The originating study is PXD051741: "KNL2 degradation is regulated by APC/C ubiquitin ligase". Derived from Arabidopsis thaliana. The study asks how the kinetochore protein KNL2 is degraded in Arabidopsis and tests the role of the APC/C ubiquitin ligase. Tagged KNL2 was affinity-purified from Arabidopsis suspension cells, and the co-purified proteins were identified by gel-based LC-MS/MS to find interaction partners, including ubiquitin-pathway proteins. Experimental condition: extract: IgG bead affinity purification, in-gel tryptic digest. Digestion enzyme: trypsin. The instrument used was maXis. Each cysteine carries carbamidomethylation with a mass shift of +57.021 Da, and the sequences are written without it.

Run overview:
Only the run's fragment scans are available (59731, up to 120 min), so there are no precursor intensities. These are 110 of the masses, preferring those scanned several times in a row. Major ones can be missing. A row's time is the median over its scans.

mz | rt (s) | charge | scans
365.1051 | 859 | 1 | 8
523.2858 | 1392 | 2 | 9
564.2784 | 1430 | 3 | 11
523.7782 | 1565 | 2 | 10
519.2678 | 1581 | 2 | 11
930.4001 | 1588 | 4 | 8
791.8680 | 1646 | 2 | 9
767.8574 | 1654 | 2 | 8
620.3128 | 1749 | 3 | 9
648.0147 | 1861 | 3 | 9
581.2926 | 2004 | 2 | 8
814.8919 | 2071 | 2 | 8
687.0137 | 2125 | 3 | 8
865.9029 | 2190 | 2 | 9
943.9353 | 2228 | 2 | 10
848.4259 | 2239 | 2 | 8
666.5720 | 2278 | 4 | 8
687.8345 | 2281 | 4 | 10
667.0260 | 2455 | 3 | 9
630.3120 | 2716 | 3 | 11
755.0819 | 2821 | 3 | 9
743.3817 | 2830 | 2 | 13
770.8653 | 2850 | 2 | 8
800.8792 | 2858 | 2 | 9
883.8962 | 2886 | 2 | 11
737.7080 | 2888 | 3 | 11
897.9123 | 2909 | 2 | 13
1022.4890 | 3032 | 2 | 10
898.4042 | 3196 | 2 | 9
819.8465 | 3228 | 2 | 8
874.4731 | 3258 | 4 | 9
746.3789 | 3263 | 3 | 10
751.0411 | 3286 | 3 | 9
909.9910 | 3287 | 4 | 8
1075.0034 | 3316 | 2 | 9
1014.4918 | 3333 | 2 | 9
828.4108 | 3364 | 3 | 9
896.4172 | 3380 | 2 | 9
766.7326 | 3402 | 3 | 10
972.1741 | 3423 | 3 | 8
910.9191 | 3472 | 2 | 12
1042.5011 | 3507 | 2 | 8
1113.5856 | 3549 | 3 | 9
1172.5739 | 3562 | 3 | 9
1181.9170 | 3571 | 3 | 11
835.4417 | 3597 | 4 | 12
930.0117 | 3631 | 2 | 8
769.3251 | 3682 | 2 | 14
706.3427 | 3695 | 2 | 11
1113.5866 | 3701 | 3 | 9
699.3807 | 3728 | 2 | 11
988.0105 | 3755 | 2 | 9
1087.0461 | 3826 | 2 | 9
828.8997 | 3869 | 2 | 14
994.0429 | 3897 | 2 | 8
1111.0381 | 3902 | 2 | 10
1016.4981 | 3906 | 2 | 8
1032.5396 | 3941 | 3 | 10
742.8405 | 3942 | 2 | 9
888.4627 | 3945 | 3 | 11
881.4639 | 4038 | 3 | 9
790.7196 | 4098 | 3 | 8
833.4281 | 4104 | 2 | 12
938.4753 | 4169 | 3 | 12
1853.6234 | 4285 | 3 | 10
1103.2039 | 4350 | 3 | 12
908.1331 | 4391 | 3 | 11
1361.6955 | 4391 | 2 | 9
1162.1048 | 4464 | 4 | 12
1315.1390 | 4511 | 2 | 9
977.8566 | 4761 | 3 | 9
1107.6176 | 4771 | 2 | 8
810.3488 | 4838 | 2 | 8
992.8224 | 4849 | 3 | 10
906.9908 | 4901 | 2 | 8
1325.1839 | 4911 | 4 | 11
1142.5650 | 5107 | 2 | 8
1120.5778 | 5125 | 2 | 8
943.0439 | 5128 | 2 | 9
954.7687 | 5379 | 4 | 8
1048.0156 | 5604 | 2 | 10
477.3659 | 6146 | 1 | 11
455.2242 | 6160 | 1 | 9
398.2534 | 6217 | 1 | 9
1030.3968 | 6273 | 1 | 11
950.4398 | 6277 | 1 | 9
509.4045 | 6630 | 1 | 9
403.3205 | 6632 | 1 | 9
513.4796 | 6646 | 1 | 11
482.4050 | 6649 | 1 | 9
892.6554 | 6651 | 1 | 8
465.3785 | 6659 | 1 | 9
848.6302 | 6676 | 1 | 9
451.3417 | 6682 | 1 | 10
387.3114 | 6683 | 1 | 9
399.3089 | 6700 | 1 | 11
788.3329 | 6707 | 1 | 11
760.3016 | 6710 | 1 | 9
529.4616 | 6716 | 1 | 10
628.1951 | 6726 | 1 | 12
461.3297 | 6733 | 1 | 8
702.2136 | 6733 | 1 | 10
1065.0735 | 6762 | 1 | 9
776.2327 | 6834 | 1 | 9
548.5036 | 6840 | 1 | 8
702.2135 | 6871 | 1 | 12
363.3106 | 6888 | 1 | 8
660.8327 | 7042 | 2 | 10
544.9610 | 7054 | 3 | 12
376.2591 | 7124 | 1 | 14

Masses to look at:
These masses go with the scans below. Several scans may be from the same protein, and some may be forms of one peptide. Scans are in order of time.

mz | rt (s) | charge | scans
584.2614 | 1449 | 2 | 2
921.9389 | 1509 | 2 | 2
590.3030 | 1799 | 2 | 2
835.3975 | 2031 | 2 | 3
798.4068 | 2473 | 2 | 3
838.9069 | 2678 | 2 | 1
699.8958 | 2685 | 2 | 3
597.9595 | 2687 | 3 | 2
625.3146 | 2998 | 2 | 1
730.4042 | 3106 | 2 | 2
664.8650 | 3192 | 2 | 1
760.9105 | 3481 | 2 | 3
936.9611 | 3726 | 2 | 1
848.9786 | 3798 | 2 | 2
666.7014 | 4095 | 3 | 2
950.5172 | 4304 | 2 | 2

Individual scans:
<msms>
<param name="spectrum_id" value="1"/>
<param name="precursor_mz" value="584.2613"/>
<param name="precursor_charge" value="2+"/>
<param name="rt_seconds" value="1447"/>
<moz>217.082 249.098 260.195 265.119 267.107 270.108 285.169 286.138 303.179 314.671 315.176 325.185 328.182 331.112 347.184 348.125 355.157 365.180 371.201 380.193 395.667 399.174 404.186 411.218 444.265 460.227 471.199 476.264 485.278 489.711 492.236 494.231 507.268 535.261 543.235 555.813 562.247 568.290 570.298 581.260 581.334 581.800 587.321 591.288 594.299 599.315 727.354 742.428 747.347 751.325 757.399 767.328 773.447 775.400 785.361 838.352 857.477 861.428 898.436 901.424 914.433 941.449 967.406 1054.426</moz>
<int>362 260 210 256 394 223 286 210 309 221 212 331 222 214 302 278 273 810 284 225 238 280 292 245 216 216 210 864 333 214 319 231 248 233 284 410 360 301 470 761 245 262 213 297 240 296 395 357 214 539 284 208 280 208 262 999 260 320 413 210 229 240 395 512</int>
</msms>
Fragment assignments:
476.26  y4+
591.29  y5+ +D
751.33  y6+ +C
838.35  y7+ +S
967.41  y8+ +E
1054.43  y9+ +S
Potential peptides:
1) LSESCDAMVR	0.99
From: Protein FAR1-RELATED SEQUENCE 3 (FRS3, Q9ZVC9)

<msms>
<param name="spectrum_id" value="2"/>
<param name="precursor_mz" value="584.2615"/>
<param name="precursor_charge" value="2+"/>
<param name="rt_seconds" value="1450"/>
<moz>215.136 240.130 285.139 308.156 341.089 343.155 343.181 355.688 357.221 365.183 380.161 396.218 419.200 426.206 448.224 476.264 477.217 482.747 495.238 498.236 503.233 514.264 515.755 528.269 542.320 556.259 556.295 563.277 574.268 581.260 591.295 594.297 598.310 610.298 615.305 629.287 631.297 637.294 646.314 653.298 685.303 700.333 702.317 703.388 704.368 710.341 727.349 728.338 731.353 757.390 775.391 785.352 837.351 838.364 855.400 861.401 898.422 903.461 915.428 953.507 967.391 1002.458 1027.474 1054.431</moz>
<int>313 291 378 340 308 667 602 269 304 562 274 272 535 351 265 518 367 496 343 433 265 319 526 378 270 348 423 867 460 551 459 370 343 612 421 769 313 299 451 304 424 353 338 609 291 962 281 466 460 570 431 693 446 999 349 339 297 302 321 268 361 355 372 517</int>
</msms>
The same precursor as scan 1 and at about the same time. Shared peaks include scan 1's y4+, y5+, y7+, y8+ and y9+.
Fragment assignments:
476.26  y4+
591.30  y5+ +D
838.36  y7+ +SC
967.39  y8+ +E
1054.43  y9+ +S
574.27  y5-NH3+
Potential peptides:
1) LSESCDAMVR	0.90
From: Protein FAR1-RELATED SEQUENCE 3 (FRS3, Q9ZVC9)

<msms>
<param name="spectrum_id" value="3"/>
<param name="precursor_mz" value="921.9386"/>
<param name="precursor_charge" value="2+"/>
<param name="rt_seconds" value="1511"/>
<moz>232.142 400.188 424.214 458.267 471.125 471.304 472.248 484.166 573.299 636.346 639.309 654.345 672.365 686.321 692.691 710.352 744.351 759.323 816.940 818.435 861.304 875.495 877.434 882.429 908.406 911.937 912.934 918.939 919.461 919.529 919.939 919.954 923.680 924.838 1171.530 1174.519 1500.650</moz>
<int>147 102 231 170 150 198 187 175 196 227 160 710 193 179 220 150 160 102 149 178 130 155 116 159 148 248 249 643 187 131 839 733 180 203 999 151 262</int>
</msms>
Fragment assignments:
471.30  y4+
1171.53  y10+
686.32  y12++ +TV
472.25  b5+
573.30  b6+ +T
672.37  b7+ +V
877.43  y16-H2O++
654.35  b7-H2O+
912.93  p-H2O++
Potential peptides:
1) AATVETVPDDEEDARPK	0.90
From: E3 UFM1-protein ligase 1 homolog (At3g46220, Q9LX73)

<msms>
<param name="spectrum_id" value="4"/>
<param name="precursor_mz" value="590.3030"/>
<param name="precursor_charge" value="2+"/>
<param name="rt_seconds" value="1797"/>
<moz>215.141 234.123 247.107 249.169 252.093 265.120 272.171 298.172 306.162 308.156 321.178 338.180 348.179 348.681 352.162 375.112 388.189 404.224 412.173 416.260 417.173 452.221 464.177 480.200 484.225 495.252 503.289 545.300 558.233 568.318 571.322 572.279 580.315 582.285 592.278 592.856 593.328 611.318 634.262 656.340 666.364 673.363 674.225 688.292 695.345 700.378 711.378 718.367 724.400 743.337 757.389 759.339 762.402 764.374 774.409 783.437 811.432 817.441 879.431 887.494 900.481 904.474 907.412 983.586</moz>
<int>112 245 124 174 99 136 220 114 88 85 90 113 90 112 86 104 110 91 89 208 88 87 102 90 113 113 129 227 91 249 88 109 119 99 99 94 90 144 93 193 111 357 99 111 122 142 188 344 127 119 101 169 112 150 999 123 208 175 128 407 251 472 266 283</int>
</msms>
Fragment assignments:
416.26  y3+ +QLR
545.30  y4+ +E
673.36  y5+ +Q
774.41  y6+ +T
887.49  y7+ +I
656.34  y5-NH3+
757.39  y6-NH3+
388.19  b3-H2O+
265.12  a2+
Potential peptides:
1) EYITQEQLR	0.95
From: E3 UFM1-protein ligase 1 homolog (At3g46220, Q9LX73)

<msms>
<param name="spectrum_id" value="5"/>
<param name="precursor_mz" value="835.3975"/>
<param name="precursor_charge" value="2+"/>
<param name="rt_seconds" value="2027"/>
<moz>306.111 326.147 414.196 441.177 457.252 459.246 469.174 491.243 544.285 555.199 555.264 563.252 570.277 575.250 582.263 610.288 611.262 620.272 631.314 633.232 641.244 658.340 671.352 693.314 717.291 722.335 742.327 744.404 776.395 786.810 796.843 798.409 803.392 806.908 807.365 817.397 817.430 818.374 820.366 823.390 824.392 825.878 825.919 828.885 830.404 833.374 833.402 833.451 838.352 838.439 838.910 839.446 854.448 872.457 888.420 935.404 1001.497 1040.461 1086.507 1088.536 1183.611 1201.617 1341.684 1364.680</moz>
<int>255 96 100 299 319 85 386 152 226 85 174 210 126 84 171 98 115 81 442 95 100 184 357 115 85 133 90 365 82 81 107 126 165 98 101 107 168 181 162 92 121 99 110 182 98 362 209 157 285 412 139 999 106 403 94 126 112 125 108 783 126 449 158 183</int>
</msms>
Fragment assignments:
457.25  y4+
544.29  y5+ +S
631.31  y6+ +S
744.40  y7+ +L
872.46  y8+ +Q
1001.50  y9+ +E
1088.54  y10+ +S
1201.62  y11+ +I
1364.68  y12+ +Y
306.11  b3+ +SM(ox)A
469.17  b4+ +Y
582.26  b5+ +I
854.45  y8-H2O+
1183.61  y11-H2O+
441.18  a4+
803.39  p-CH4SO++
Potential peptides:
1) SM(ox)AYISEQLSSPANR	0.99
From: Protein FAR1-RELATED SEQUENCE 3 (FRS3, Q9ZVC9)

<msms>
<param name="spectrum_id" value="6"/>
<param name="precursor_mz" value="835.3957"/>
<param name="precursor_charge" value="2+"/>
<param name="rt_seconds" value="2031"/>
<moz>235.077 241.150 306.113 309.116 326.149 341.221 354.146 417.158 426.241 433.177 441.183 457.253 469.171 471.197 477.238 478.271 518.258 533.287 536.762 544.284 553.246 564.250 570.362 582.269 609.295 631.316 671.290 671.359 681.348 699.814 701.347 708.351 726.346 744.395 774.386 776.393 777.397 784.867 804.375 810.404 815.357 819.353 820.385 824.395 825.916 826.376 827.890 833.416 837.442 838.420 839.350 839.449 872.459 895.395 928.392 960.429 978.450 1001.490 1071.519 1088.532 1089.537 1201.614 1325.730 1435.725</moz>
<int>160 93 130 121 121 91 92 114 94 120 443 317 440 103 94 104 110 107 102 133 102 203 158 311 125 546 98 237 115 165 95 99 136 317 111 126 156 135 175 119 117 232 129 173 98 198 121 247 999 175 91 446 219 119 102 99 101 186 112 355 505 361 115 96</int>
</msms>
The same precursor as scan 5 and at about the same time. Recurring here: that scan's y4+, y5+, y6+, y7+, y8+, y9+, y10+ and y11+.
Fragment assignments:
457.25  y4+
544.28  y5+ +S
631.32  y6+ +S
744.40  y7+ +L
872.46  y8+ +Q
1001.49  y9+ +E
1088.53  y10+ +S
1201.61  y11+ +I
1435.73  y13+ +AY
235.08  b2+ +SM(ox)
306.11  b3+ +A
469.17  b4+ +Y
582.27  b5+ +I
1071.52  y10-NH3+
518.26  b5-CH4SO+
564.25  b5-H2O+
441.18  a4+
826.38  p-H2O++
Potential peptides:
1) SM(ox)AYISEQLSSPANR	0.99
From: Protein FAR1-RELATED SEQUENCE 3 (FRS3, Q9ZVC9)

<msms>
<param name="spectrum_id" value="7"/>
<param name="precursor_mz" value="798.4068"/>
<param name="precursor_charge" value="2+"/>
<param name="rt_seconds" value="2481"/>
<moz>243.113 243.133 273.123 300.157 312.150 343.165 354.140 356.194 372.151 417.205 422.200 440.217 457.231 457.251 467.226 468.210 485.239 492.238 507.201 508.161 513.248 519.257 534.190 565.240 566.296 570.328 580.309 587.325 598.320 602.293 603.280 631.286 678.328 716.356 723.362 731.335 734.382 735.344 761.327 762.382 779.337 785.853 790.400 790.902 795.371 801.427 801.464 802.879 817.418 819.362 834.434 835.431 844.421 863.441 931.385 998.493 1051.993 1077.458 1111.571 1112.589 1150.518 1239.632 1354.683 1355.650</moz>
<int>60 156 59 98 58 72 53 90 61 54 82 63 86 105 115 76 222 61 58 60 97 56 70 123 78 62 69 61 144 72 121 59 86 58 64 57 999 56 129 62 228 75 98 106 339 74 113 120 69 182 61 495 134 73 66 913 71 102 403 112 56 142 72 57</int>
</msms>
Fragment assignments:
566.30  y4+
734.38  y6+ +PA
835.43  y7+ +T
998.49  y8+ +Y
1111.57  y9+ +L
1239.63  y10+ +Q
243.13  b2+ +LE
300.16  b3+ +G
485.24  b5+ +GQ
598.32  b6+ +L
817.42  y7-H2O+
467.23  b5-H2O+
468.21  b5-NH3+
580.31  b6-H2O+
844.42  b8-H2O+
570.33  a6+
356.19  internal-GGQL
372.15  internal-EGGQ
Potential peptides:
1) LEGGQLYTPAYVER	0.99
From: E3 UFM1-protein ligase 1 homolog (At3g46220, Q9LX73)

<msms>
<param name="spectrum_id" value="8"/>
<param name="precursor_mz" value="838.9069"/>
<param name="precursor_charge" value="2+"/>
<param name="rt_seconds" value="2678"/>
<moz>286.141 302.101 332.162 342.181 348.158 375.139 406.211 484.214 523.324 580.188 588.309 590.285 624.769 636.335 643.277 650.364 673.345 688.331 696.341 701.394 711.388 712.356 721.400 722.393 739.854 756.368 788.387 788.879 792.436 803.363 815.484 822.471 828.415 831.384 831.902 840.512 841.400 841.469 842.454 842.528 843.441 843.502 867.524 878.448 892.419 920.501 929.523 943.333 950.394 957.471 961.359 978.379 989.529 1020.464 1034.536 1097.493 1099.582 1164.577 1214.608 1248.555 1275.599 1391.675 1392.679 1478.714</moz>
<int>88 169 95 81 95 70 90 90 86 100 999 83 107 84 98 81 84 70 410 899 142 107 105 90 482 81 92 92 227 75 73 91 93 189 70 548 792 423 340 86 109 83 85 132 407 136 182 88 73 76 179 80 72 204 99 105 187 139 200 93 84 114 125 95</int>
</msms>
Fragment assignments:
650.36  y5+
721.40  y6+ +A
792.44  y7+ +A
920.50  y8+ +Q
1034.54  y9+ +N
1391.68  y12+ +PME
696.34  y12++
1478.71  y13+ +S
739.85  y13++
788.39  y14++ +P
286.14  b3+ +TPS
643.28  b6+ +PME
406.21  y3-NH3+
1392.68  y12+ iso1
Potential peptides:
1) TPSPMENQAANLFTR	0.99
From: Protein FAR1-RELATED SEQUENCE 3 (FRS3, Q9ZVC9)

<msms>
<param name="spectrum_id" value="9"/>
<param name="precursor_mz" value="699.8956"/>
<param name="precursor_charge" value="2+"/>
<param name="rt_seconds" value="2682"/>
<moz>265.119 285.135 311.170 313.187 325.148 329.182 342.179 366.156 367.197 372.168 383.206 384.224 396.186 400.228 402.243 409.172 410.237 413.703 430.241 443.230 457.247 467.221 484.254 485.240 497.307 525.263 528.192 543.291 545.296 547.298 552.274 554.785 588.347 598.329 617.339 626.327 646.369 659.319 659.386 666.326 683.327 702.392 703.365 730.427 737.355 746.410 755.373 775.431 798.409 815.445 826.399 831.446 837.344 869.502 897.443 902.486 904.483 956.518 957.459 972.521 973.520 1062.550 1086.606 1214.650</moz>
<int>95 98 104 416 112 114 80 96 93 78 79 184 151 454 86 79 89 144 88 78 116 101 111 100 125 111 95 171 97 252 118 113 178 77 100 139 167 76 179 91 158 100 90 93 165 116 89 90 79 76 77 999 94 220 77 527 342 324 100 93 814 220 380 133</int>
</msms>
Fragment assignments:
400.23  y4+
547.30  y5+ +F
646.37  y6+ +V
831.45  y8+ +GQ
902.49  y9+ +A
973.52  y10+ +A
1086.61  y11+ +I
313.19  b3+ +AIQ
497.31  b5+ +IA
383.21  y4-NH3+
443.23  y9-NH3++
384.22  internal-QIAA
Potential peptides:
1) AIQIAAGQVFPGAR	0.99
From: Protein FAR1-RELATED SEQUENCE 3 (FRS3, Q9ZVC9)

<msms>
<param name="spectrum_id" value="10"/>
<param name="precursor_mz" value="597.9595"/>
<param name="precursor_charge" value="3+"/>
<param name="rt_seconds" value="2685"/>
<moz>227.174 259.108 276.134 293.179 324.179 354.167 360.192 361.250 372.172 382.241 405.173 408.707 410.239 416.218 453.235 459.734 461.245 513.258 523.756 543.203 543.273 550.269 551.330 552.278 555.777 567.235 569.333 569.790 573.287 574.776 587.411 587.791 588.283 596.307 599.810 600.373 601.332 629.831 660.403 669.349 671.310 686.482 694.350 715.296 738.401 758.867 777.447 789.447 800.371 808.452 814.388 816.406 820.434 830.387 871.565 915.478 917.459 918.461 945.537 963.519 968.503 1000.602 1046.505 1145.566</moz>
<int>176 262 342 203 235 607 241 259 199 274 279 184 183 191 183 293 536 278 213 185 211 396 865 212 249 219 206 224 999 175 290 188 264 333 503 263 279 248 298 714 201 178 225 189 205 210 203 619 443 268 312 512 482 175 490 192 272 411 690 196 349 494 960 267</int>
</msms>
Fragment assignments:
360.19  y3+ +ANR
461.25  y4+ +T
669.35  y6+ +AH
816.41  y7+ +F
408.71  y7++
917.46  y8+ +T
1046.51  y9+ +E
523.76  y9++
1145.57  y10+ +V
573.29  y10++
629.83  y11++ +L
694.35  y12++ +E
758.87  y13++ +E
276.13  b2+ +FQ
405.17  b3+ +E
814.39  y14-NH3++
259.11  b2-NH3+
800.37  b14-H2O++
Potential peptides:
1) FQEELVETFAHTANR	0.99
From: Protein FAR1-RELATED SEQUENCE 3 (FRS3, Q9ZVC9)

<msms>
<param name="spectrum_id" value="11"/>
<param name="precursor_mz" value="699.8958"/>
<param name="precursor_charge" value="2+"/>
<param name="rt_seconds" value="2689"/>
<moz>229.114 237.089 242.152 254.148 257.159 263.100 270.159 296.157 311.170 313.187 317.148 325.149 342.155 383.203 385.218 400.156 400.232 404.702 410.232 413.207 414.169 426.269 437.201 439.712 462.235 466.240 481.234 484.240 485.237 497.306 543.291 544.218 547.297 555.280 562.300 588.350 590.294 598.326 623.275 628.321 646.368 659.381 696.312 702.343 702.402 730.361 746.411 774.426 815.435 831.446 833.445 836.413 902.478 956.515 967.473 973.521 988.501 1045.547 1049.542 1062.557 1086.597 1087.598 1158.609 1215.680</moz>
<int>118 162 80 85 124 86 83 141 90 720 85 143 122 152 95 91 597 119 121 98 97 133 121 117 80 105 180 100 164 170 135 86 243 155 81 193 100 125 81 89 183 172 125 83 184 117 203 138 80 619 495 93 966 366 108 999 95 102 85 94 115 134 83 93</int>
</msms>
The same precursor as scan 9 and at about the same time. Recurring here: that scan's b5+, y4+, y5+, y6+, y8+, y9+, y10+ and y11+.
Fragment assignments:
400.23  y4+
547.30  y5+ +F
646.37  y6+ +V
774.43  y7+ +Q
831.45  y8+ +G
902.48  y9+ +A
973.52  y10+ +A
1086.60  y11+ +I
313.19  b3+ +AIQ
426.27  b4+ +I
497.31  b5+ +A
383.20  y4-NH3+
296.16  b3-NH3+
242.15  internal-IQ
1087.60  y11+ iso1
Potential peptides:
1) AIQIAAGQVFPGAR	0.99
From: Protein FAR1-RELATED SEQUENCE 3 (FRS3, Q9ZVC9)

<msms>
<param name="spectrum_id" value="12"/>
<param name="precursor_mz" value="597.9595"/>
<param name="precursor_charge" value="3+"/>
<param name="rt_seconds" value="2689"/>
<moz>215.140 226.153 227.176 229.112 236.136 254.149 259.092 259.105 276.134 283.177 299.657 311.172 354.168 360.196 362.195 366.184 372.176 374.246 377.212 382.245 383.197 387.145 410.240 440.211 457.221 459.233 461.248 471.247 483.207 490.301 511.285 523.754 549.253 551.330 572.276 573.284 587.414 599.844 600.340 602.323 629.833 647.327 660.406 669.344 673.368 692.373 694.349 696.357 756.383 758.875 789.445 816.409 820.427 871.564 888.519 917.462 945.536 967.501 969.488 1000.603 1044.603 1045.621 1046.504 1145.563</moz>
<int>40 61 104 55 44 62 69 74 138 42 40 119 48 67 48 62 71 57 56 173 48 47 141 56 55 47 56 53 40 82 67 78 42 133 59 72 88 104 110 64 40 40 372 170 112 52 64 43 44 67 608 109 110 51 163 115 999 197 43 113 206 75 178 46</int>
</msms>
Same precursor as scan 10 and at about the same time. The peaks in common include scan 10's y8+, y9+, y9++, y10+, y10++, y11++, y12++ and y13++.
Fragment assignments:
360.20  y3+ +ANR
461.25  y4+ +T
299.66  y5++ +H
669.34  y6+ +A
816.41  y7+ +F
917.46  y8+ +T
459.23  y8++
1046.50  y9+ +E
523.75  y9++
1145.56  y10+ +V
573.28  y10++
629.83  y11++ +L
694.35  y12++ +E
758.88  y13++ +E
276.13  b2+ +FQ
259.11  b2-NH3+
Potential peptides:
1) FQEELVETFAHTANR	0.99
From: Protein FAR1-RELATED SEQUENCE 3 (FRS3, Q9ZVC9)
Apparently also in the isolation window: LLFFAQQAQK, 2+, precursor 597.34. Ions: b2+ 227.18, b3+ 374.25, y5+ 602.32, y6+ 673.37, y7+ 820.43, y8+ 967.50

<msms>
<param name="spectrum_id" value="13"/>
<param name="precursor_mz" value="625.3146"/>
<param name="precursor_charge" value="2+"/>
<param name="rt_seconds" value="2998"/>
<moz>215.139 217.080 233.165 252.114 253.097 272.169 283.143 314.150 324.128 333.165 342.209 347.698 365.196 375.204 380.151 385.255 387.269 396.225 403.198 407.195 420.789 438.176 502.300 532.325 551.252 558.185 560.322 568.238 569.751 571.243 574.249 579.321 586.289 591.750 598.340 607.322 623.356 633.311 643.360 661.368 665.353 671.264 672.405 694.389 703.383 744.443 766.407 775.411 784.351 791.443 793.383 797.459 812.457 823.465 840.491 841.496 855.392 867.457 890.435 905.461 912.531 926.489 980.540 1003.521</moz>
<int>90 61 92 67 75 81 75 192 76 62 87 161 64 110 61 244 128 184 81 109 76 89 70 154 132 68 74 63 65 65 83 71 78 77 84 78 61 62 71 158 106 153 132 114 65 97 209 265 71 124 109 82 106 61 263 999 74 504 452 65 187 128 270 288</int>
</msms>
Fragment assignments:
586.29  y4+
812.46  y6+ +LL
926.49  y7+ +N
324.13  b3+ +DAH
438.18  b4+ +N
551.25  b5+ +L
793.38  b7+ +LE
Potential peptides:
1) DAHNLLEYFK	0.90
From: Protein FAR1-RELATED SEQUENCE 3 (FRS3, Q9ZVC9)

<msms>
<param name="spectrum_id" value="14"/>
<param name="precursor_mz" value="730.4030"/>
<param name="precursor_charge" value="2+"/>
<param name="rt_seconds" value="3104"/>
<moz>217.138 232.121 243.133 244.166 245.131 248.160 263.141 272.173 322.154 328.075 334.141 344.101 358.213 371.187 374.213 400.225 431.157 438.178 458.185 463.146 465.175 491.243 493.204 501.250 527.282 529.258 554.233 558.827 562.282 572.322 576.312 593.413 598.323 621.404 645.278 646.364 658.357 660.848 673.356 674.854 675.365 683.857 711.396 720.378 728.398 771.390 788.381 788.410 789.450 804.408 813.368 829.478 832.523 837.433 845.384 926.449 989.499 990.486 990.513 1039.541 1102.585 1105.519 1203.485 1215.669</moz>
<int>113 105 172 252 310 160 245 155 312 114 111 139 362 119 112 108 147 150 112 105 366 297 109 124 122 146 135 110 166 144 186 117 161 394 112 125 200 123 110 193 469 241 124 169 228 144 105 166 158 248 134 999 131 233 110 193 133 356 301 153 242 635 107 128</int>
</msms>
Fragment assignments:
829.48  y8+
989.50  y9+ +C
1102.59  y10+ +L
1215.67  y11+ +L
245.13  b2+ +ML
358.21  b3+ +L
217.14  a2+
Potential peptides:
1) MLLLCPSVQSALK	0.90
From: E3 UFM1-protein ligase 1 homolog (At3g46220, Q9LX73)

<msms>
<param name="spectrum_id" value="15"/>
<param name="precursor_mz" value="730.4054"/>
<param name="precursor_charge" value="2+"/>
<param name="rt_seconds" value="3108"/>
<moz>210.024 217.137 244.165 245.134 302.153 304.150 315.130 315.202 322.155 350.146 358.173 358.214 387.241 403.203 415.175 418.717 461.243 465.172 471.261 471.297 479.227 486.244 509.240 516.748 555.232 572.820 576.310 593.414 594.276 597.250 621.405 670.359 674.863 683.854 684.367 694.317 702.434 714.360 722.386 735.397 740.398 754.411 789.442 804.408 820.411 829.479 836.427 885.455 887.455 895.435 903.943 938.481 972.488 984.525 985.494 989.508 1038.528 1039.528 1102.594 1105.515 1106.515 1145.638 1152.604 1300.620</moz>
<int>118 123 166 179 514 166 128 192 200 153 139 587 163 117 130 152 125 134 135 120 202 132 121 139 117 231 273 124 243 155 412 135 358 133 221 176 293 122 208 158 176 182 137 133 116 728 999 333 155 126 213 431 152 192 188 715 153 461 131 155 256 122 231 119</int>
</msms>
The same precursor as scan 14 and at about the same time. Recurring here: scan 14's b2+, b3+, y8+, y9+ and y10+.
Fragment assignments:
829.48  y8+
989.51  y9+ +C
1102.59  y10+ +L
245.13  b2+ +ML
358.21  b3+ +L
471.30  b4+ +L
972.49  y9-NH3+
486.24  y9-H2O++
217.14  a2+
Potential peptides:
1) MLLLCPSVQSALK	0.90
From: E3 UFM1-protein ligase 1 homolog (At3g46220, Q9LX73)

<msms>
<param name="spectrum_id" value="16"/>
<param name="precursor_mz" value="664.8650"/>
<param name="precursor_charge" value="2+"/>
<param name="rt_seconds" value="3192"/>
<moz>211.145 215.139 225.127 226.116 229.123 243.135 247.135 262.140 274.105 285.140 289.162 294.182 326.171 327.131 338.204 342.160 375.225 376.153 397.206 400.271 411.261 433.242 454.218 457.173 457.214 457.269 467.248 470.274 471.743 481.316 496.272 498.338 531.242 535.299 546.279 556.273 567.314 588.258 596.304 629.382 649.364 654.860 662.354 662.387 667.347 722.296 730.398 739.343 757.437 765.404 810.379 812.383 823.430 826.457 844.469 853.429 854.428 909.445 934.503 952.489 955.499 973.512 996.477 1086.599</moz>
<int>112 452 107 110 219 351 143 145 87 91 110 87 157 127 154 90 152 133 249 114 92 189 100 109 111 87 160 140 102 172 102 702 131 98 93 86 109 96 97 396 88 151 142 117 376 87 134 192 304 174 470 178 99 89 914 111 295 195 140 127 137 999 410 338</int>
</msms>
Fragment assignments:
498.34  y4+
629.38  y5+ +M
757.44  y6+ +Q
844.47  y7+ +S
973.51  y8+ +E
1086.60  y9+ +L
243.14  b2+ +EL
481.32  y4-NH3+
826.46  y7-H2O+
955.50  y8-H2O+
338.20  b3-H2O+
467.25  b4-H2O+
215.14  a2+
211.15  internal-PL
Potential peptides:
1) ELLESQMPLLR	0.99
From: E3 UFM1-protein ligase 1 homolog (At3g46220, Q9LX73)

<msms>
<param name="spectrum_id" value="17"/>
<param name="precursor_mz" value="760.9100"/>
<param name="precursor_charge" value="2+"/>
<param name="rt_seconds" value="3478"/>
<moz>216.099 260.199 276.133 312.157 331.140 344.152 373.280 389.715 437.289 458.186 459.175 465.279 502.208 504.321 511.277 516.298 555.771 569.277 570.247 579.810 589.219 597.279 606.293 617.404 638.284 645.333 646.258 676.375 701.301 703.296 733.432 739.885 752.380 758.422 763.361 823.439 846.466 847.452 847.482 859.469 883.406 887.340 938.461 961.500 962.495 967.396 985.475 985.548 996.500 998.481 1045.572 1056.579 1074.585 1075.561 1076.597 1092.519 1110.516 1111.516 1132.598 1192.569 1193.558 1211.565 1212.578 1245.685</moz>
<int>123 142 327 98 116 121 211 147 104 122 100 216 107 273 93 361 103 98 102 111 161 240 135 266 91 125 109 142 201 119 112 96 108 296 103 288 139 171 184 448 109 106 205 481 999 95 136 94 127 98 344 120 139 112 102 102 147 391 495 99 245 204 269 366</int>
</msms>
Fragment assignments:
516.30  y4+
645.33  y5+ +E
758.42  y6+ +L
859.47  y7+ +T
1045.57  y9+ +SV
1132.60  y10+ +S
1245.69  y11+ +L
276.13  b2+ +FQ
Potential peptides:
1) FQLSSVTLEPMLR	0.99
From: Protein FAR1-RELATED SEQUENCE 3 (FRS3, Q9ZVC9)

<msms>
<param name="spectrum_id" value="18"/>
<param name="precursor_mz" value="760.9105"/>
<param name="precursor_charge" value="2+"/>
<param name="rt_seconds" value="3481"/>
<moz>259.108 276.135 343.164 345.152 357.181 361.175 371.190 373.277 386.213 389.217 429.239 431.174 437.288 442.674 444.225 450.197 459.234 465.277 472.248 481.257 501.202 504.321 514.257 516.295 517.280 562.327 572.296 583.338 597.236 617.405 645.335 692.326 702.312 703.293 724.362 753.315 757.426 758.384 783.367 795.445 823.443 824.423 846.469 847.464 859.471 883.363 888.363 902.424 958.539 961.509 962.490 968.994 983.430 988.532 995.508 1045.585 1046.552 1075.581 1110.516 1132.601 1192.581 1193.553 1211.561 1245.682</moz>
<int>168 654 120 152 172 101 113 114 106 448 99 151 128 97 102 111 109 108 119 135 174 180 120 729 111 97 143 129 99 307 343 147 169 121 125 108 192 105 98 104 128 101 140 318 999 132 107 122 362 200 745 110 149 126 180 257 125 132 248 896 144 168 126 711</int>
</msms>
The same precursor as scan 17 and at about the same time. Recurring here: that scan's b2+, y4+, y5+, y7+, y10+ and y11+.
Fragment assignments:
516.30  y4+
645.34  y5+ +E
859.47  y7+ +TL
958.54  y8+ +V
1132.60  y10+ +SS
1245.68  y11+ +L
276.14  b2+ +FQ
389.22  b3+ +L
259.11  b2-NH3+
Potential peptides:
1) FQLSSVTLEPMLR	0.99
From: Protein FAR1-RELATED SEQUENCE 3 (FRS3, Q9ZVC9)

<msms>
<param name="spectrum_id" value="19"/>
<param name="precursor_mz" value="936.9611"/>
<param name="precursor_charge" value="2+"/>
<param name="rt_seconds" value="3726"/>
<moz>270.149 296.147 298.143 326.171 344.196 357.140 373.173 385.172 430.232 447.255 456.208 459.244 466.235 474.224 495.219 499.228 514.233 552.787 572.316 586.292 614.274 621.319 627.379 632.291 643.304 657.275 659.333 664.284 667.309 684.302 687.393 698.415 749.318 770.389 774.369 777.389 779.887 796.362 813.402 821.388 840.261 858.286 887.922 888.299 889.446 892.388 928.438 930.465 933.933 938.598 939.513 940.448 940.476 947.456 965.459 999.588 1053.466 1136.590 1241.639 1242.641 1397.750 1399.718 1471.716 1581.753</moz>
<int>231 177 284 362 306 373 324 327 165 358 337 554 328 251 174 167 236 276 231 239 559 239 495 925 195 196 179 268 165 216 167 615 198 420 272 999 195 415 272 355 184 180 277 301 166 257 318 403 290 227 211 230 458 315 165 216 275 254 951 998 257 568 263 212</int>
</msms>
Fragment assignments:
627.38  y5+
698.42  y6+ +A
1241.64  y10+
621.32  y10++
1399.72  y12+ +GT
474.22  b5+
632.29  b7+ +GT
770.39  y14-H2O++
298.14  b3-H2O+
385.17  b4-H2O+
456.21  b5-H2O+
614.27  b7-H2O+
928.44  p-NH3++
514.23  internal-TPEW
1242.64  y10+ iso1
Potential peptides:
1) DTVSAGTPEWMAPELIR	0.90
From: Uncharacterized protein F14P22.230 (F14P22.230, Q9M2F3)

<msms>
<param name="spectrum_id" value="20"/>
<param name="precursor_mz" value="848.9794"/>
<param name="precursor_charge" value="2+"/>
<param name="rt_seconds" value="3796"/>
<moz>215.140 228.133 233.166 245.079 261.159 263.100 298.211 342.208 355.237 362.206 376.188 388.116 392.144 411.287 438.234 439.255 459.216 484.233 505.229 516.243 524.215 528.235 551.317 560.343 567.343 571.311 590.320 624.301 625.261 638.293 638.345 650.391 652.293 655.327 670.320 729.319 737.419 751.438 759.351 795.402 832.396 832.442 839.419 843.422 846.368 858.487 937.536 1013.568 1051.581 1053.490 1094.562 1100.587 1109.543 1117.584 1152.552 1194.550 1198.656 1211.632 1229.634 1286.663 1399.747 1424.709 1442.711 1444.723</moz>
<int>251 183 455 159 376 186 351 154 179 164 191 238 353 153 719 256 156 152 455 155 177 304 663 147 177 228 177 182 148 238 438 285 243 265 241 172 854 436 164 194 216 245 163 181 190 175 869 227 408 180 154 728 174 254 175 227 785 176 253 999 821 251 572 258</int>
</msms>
Fragment assignments:
551.32  y5+
638.35  y6+ +S
751.44  y7+ +L
1013.57  y9+ +YV
1100.59  y10+ +S
1229.63  y11+ +E
1286.66  y12+ +G
1399.75  y13+ +L
298.21  b3+ +ALI
1211.63  y11-H2O+
Potential peptides:
1) ALILGESYVLSSGFIK	0.99
From: E3 UFM1-protein ligase 1 homolog (At3g46220, Q9LX73)

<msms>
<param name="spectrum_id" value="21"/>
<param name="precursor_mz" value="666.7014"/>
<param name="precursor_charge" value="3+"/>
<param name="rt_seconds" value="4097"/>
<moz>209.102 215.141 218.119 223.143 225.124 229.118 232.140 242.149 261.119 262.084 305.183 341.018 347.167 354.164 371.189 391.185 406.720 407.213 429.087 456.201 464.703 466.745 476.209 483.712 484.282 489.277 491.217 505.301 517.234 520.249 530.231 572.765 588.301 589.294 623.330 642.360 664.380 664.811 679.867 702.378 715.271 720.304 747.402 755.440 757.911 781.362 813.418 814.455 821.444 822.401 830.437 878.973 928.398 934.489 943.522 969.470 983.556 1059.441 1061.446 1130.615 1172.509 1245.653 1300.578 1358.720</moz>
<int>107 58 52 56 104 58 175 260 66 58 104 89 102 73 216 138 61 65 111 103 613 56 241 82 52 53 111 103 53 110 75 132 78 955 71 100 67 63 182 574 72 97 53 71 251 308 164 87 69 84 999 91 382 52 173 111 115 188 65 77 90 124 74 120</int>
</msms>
Fragment assignments:
305.18  y3+ +TGK
505.30  y5+ +TV
642.36  y6+ +H
755.44  y7+ +L
983.56  y9+ +DL
1130.62  y10+ +F
1245.65  y11+ +D
623.33  y11++
1358.72  y12+ +I
679.87  y12++
757.91  y14++ +GV
814.46  y15++ +L
878.97  y16++ +E
242.15  b2+ +LQ
371.19  b3+ +E
484.28  b4+ +L
747.40  b13++
934.49  y17-NH3++
225.12  b2-NH3+
354.16  b3-NH3+
Potential peptides:
1) LQELGVIDFDLLHTVTGK	0.99
From: E3 UFM1-protein ligase 1 homolog (At3g46220, Q9LX73)

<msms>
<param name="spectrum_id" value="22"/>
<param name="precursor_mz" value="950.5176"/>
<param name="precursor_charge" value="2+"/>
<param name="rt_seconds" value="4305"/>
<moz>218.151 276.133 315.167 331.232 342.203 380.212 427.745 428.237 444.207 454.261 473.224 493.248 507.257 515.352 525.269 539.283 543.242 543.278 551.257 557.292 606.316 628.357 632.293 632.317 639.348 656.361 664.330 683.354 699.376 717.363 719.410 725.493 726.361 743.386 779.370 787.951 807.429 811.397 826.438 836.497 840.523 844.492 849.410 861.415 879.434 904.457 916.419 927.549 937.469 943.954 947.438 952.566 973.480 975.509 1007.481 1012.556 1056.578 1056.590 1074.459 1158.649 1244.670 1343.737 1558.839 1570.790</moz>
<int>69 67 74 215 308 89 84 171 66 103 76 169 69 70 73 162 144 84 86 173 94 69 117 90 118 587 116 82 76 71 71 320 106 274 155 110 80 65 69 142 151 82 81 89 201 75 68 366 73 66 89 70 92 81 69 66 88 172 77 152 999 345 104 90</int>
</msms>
Fragment assignments:
218.15  y2+ +AK
331.23  y3+ +L
515.35  y5+ +AL
725.49  y7+ +PI
840.52  y8+ +D
927.55  y9+ +S
1056.59  y10+ +E
1244.67  y12+ +ST
1343.74  y13+ +V
1558.84  y15+ +SQ
342.20  b3+ +DLI
557.29  b5+ +SQ
656.36  b6+ +V
743.39  b7+ +S
973.48  b9+ +TE
539.28  b5-H2O+
726.36  b7-NH3+
826.44  b8-H2O+
315.17  internal-SQV
Potential peptides:
1) DLISQVSTESDPIALLAK	0.99
From: E3 UFM1-protein ligase 1 homolog (At3g46220, Q9LX73)

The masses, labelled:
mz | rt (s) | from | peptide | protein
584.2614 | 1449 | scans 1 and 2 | LSESCDAMVR | FRS3
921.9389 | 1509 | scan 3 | AATVETVPDDEEDARPK | At3g46220
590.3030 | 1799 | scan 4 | EYITQEQLR | At3g46220
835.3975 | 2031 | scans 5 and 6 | SM(ox)AYISEQLSSPANR | FRS3
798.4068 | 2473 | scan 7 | LEGGQLYTPAYVER | At3g46220
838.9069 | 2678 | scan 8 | TPSPMENQAANLFTR | FRS3
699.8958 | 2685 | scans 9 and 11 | AIQIAAGQVFPGAR | FRS3
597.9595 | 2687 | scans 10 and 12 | FQEELVETFAHTANR | FRS3
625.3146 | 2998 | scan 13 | DAHNLLEYFK | FRS3
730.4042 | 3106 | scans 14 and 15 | MLLLCPSVQSALK | At3g46220
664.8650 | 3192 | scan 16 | ELLESQMPLLR | At3g46220
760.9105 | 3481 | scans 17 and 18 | FQLSSVTLEPMLR | FRS3
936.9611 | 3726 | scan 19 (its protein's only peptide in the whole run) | DTVSAGTPEWMAPELIR | F14P22.230 (rests on one peptide)
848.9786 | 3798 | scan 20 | ALILGESYVLSSGFIK | At3g46220
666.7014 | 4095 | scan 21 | LQELGVIDFDLLHTVTGK | At3g46220
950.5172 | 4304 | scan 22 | DLISQVSTESDPIALLAK | At3g46220

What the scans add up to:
- Scans 1, 2, 5, 6, 8, 9, 10, 11, 12, 13, 17 and 18: 7 peptides of Protein FAR1-RELATED SEQUENCE 3 (FRS3, Q9ZVC9). These scans cover residues 104-113, 196-205, 316-329, 469-483, 489-503 and 764-791 of its 851 residues.
- Scans 3, 4, 7, 14, 15, 16, 20, 21 and 22: 8 peptides of E3 UFM1-protein ligase 1 homolog (At3g46220, Q9LX73). These scans cover residues 36-62, 167-180, 343-355, 359-374, 430-446, 691-708 and 782-792 of its 804 residues.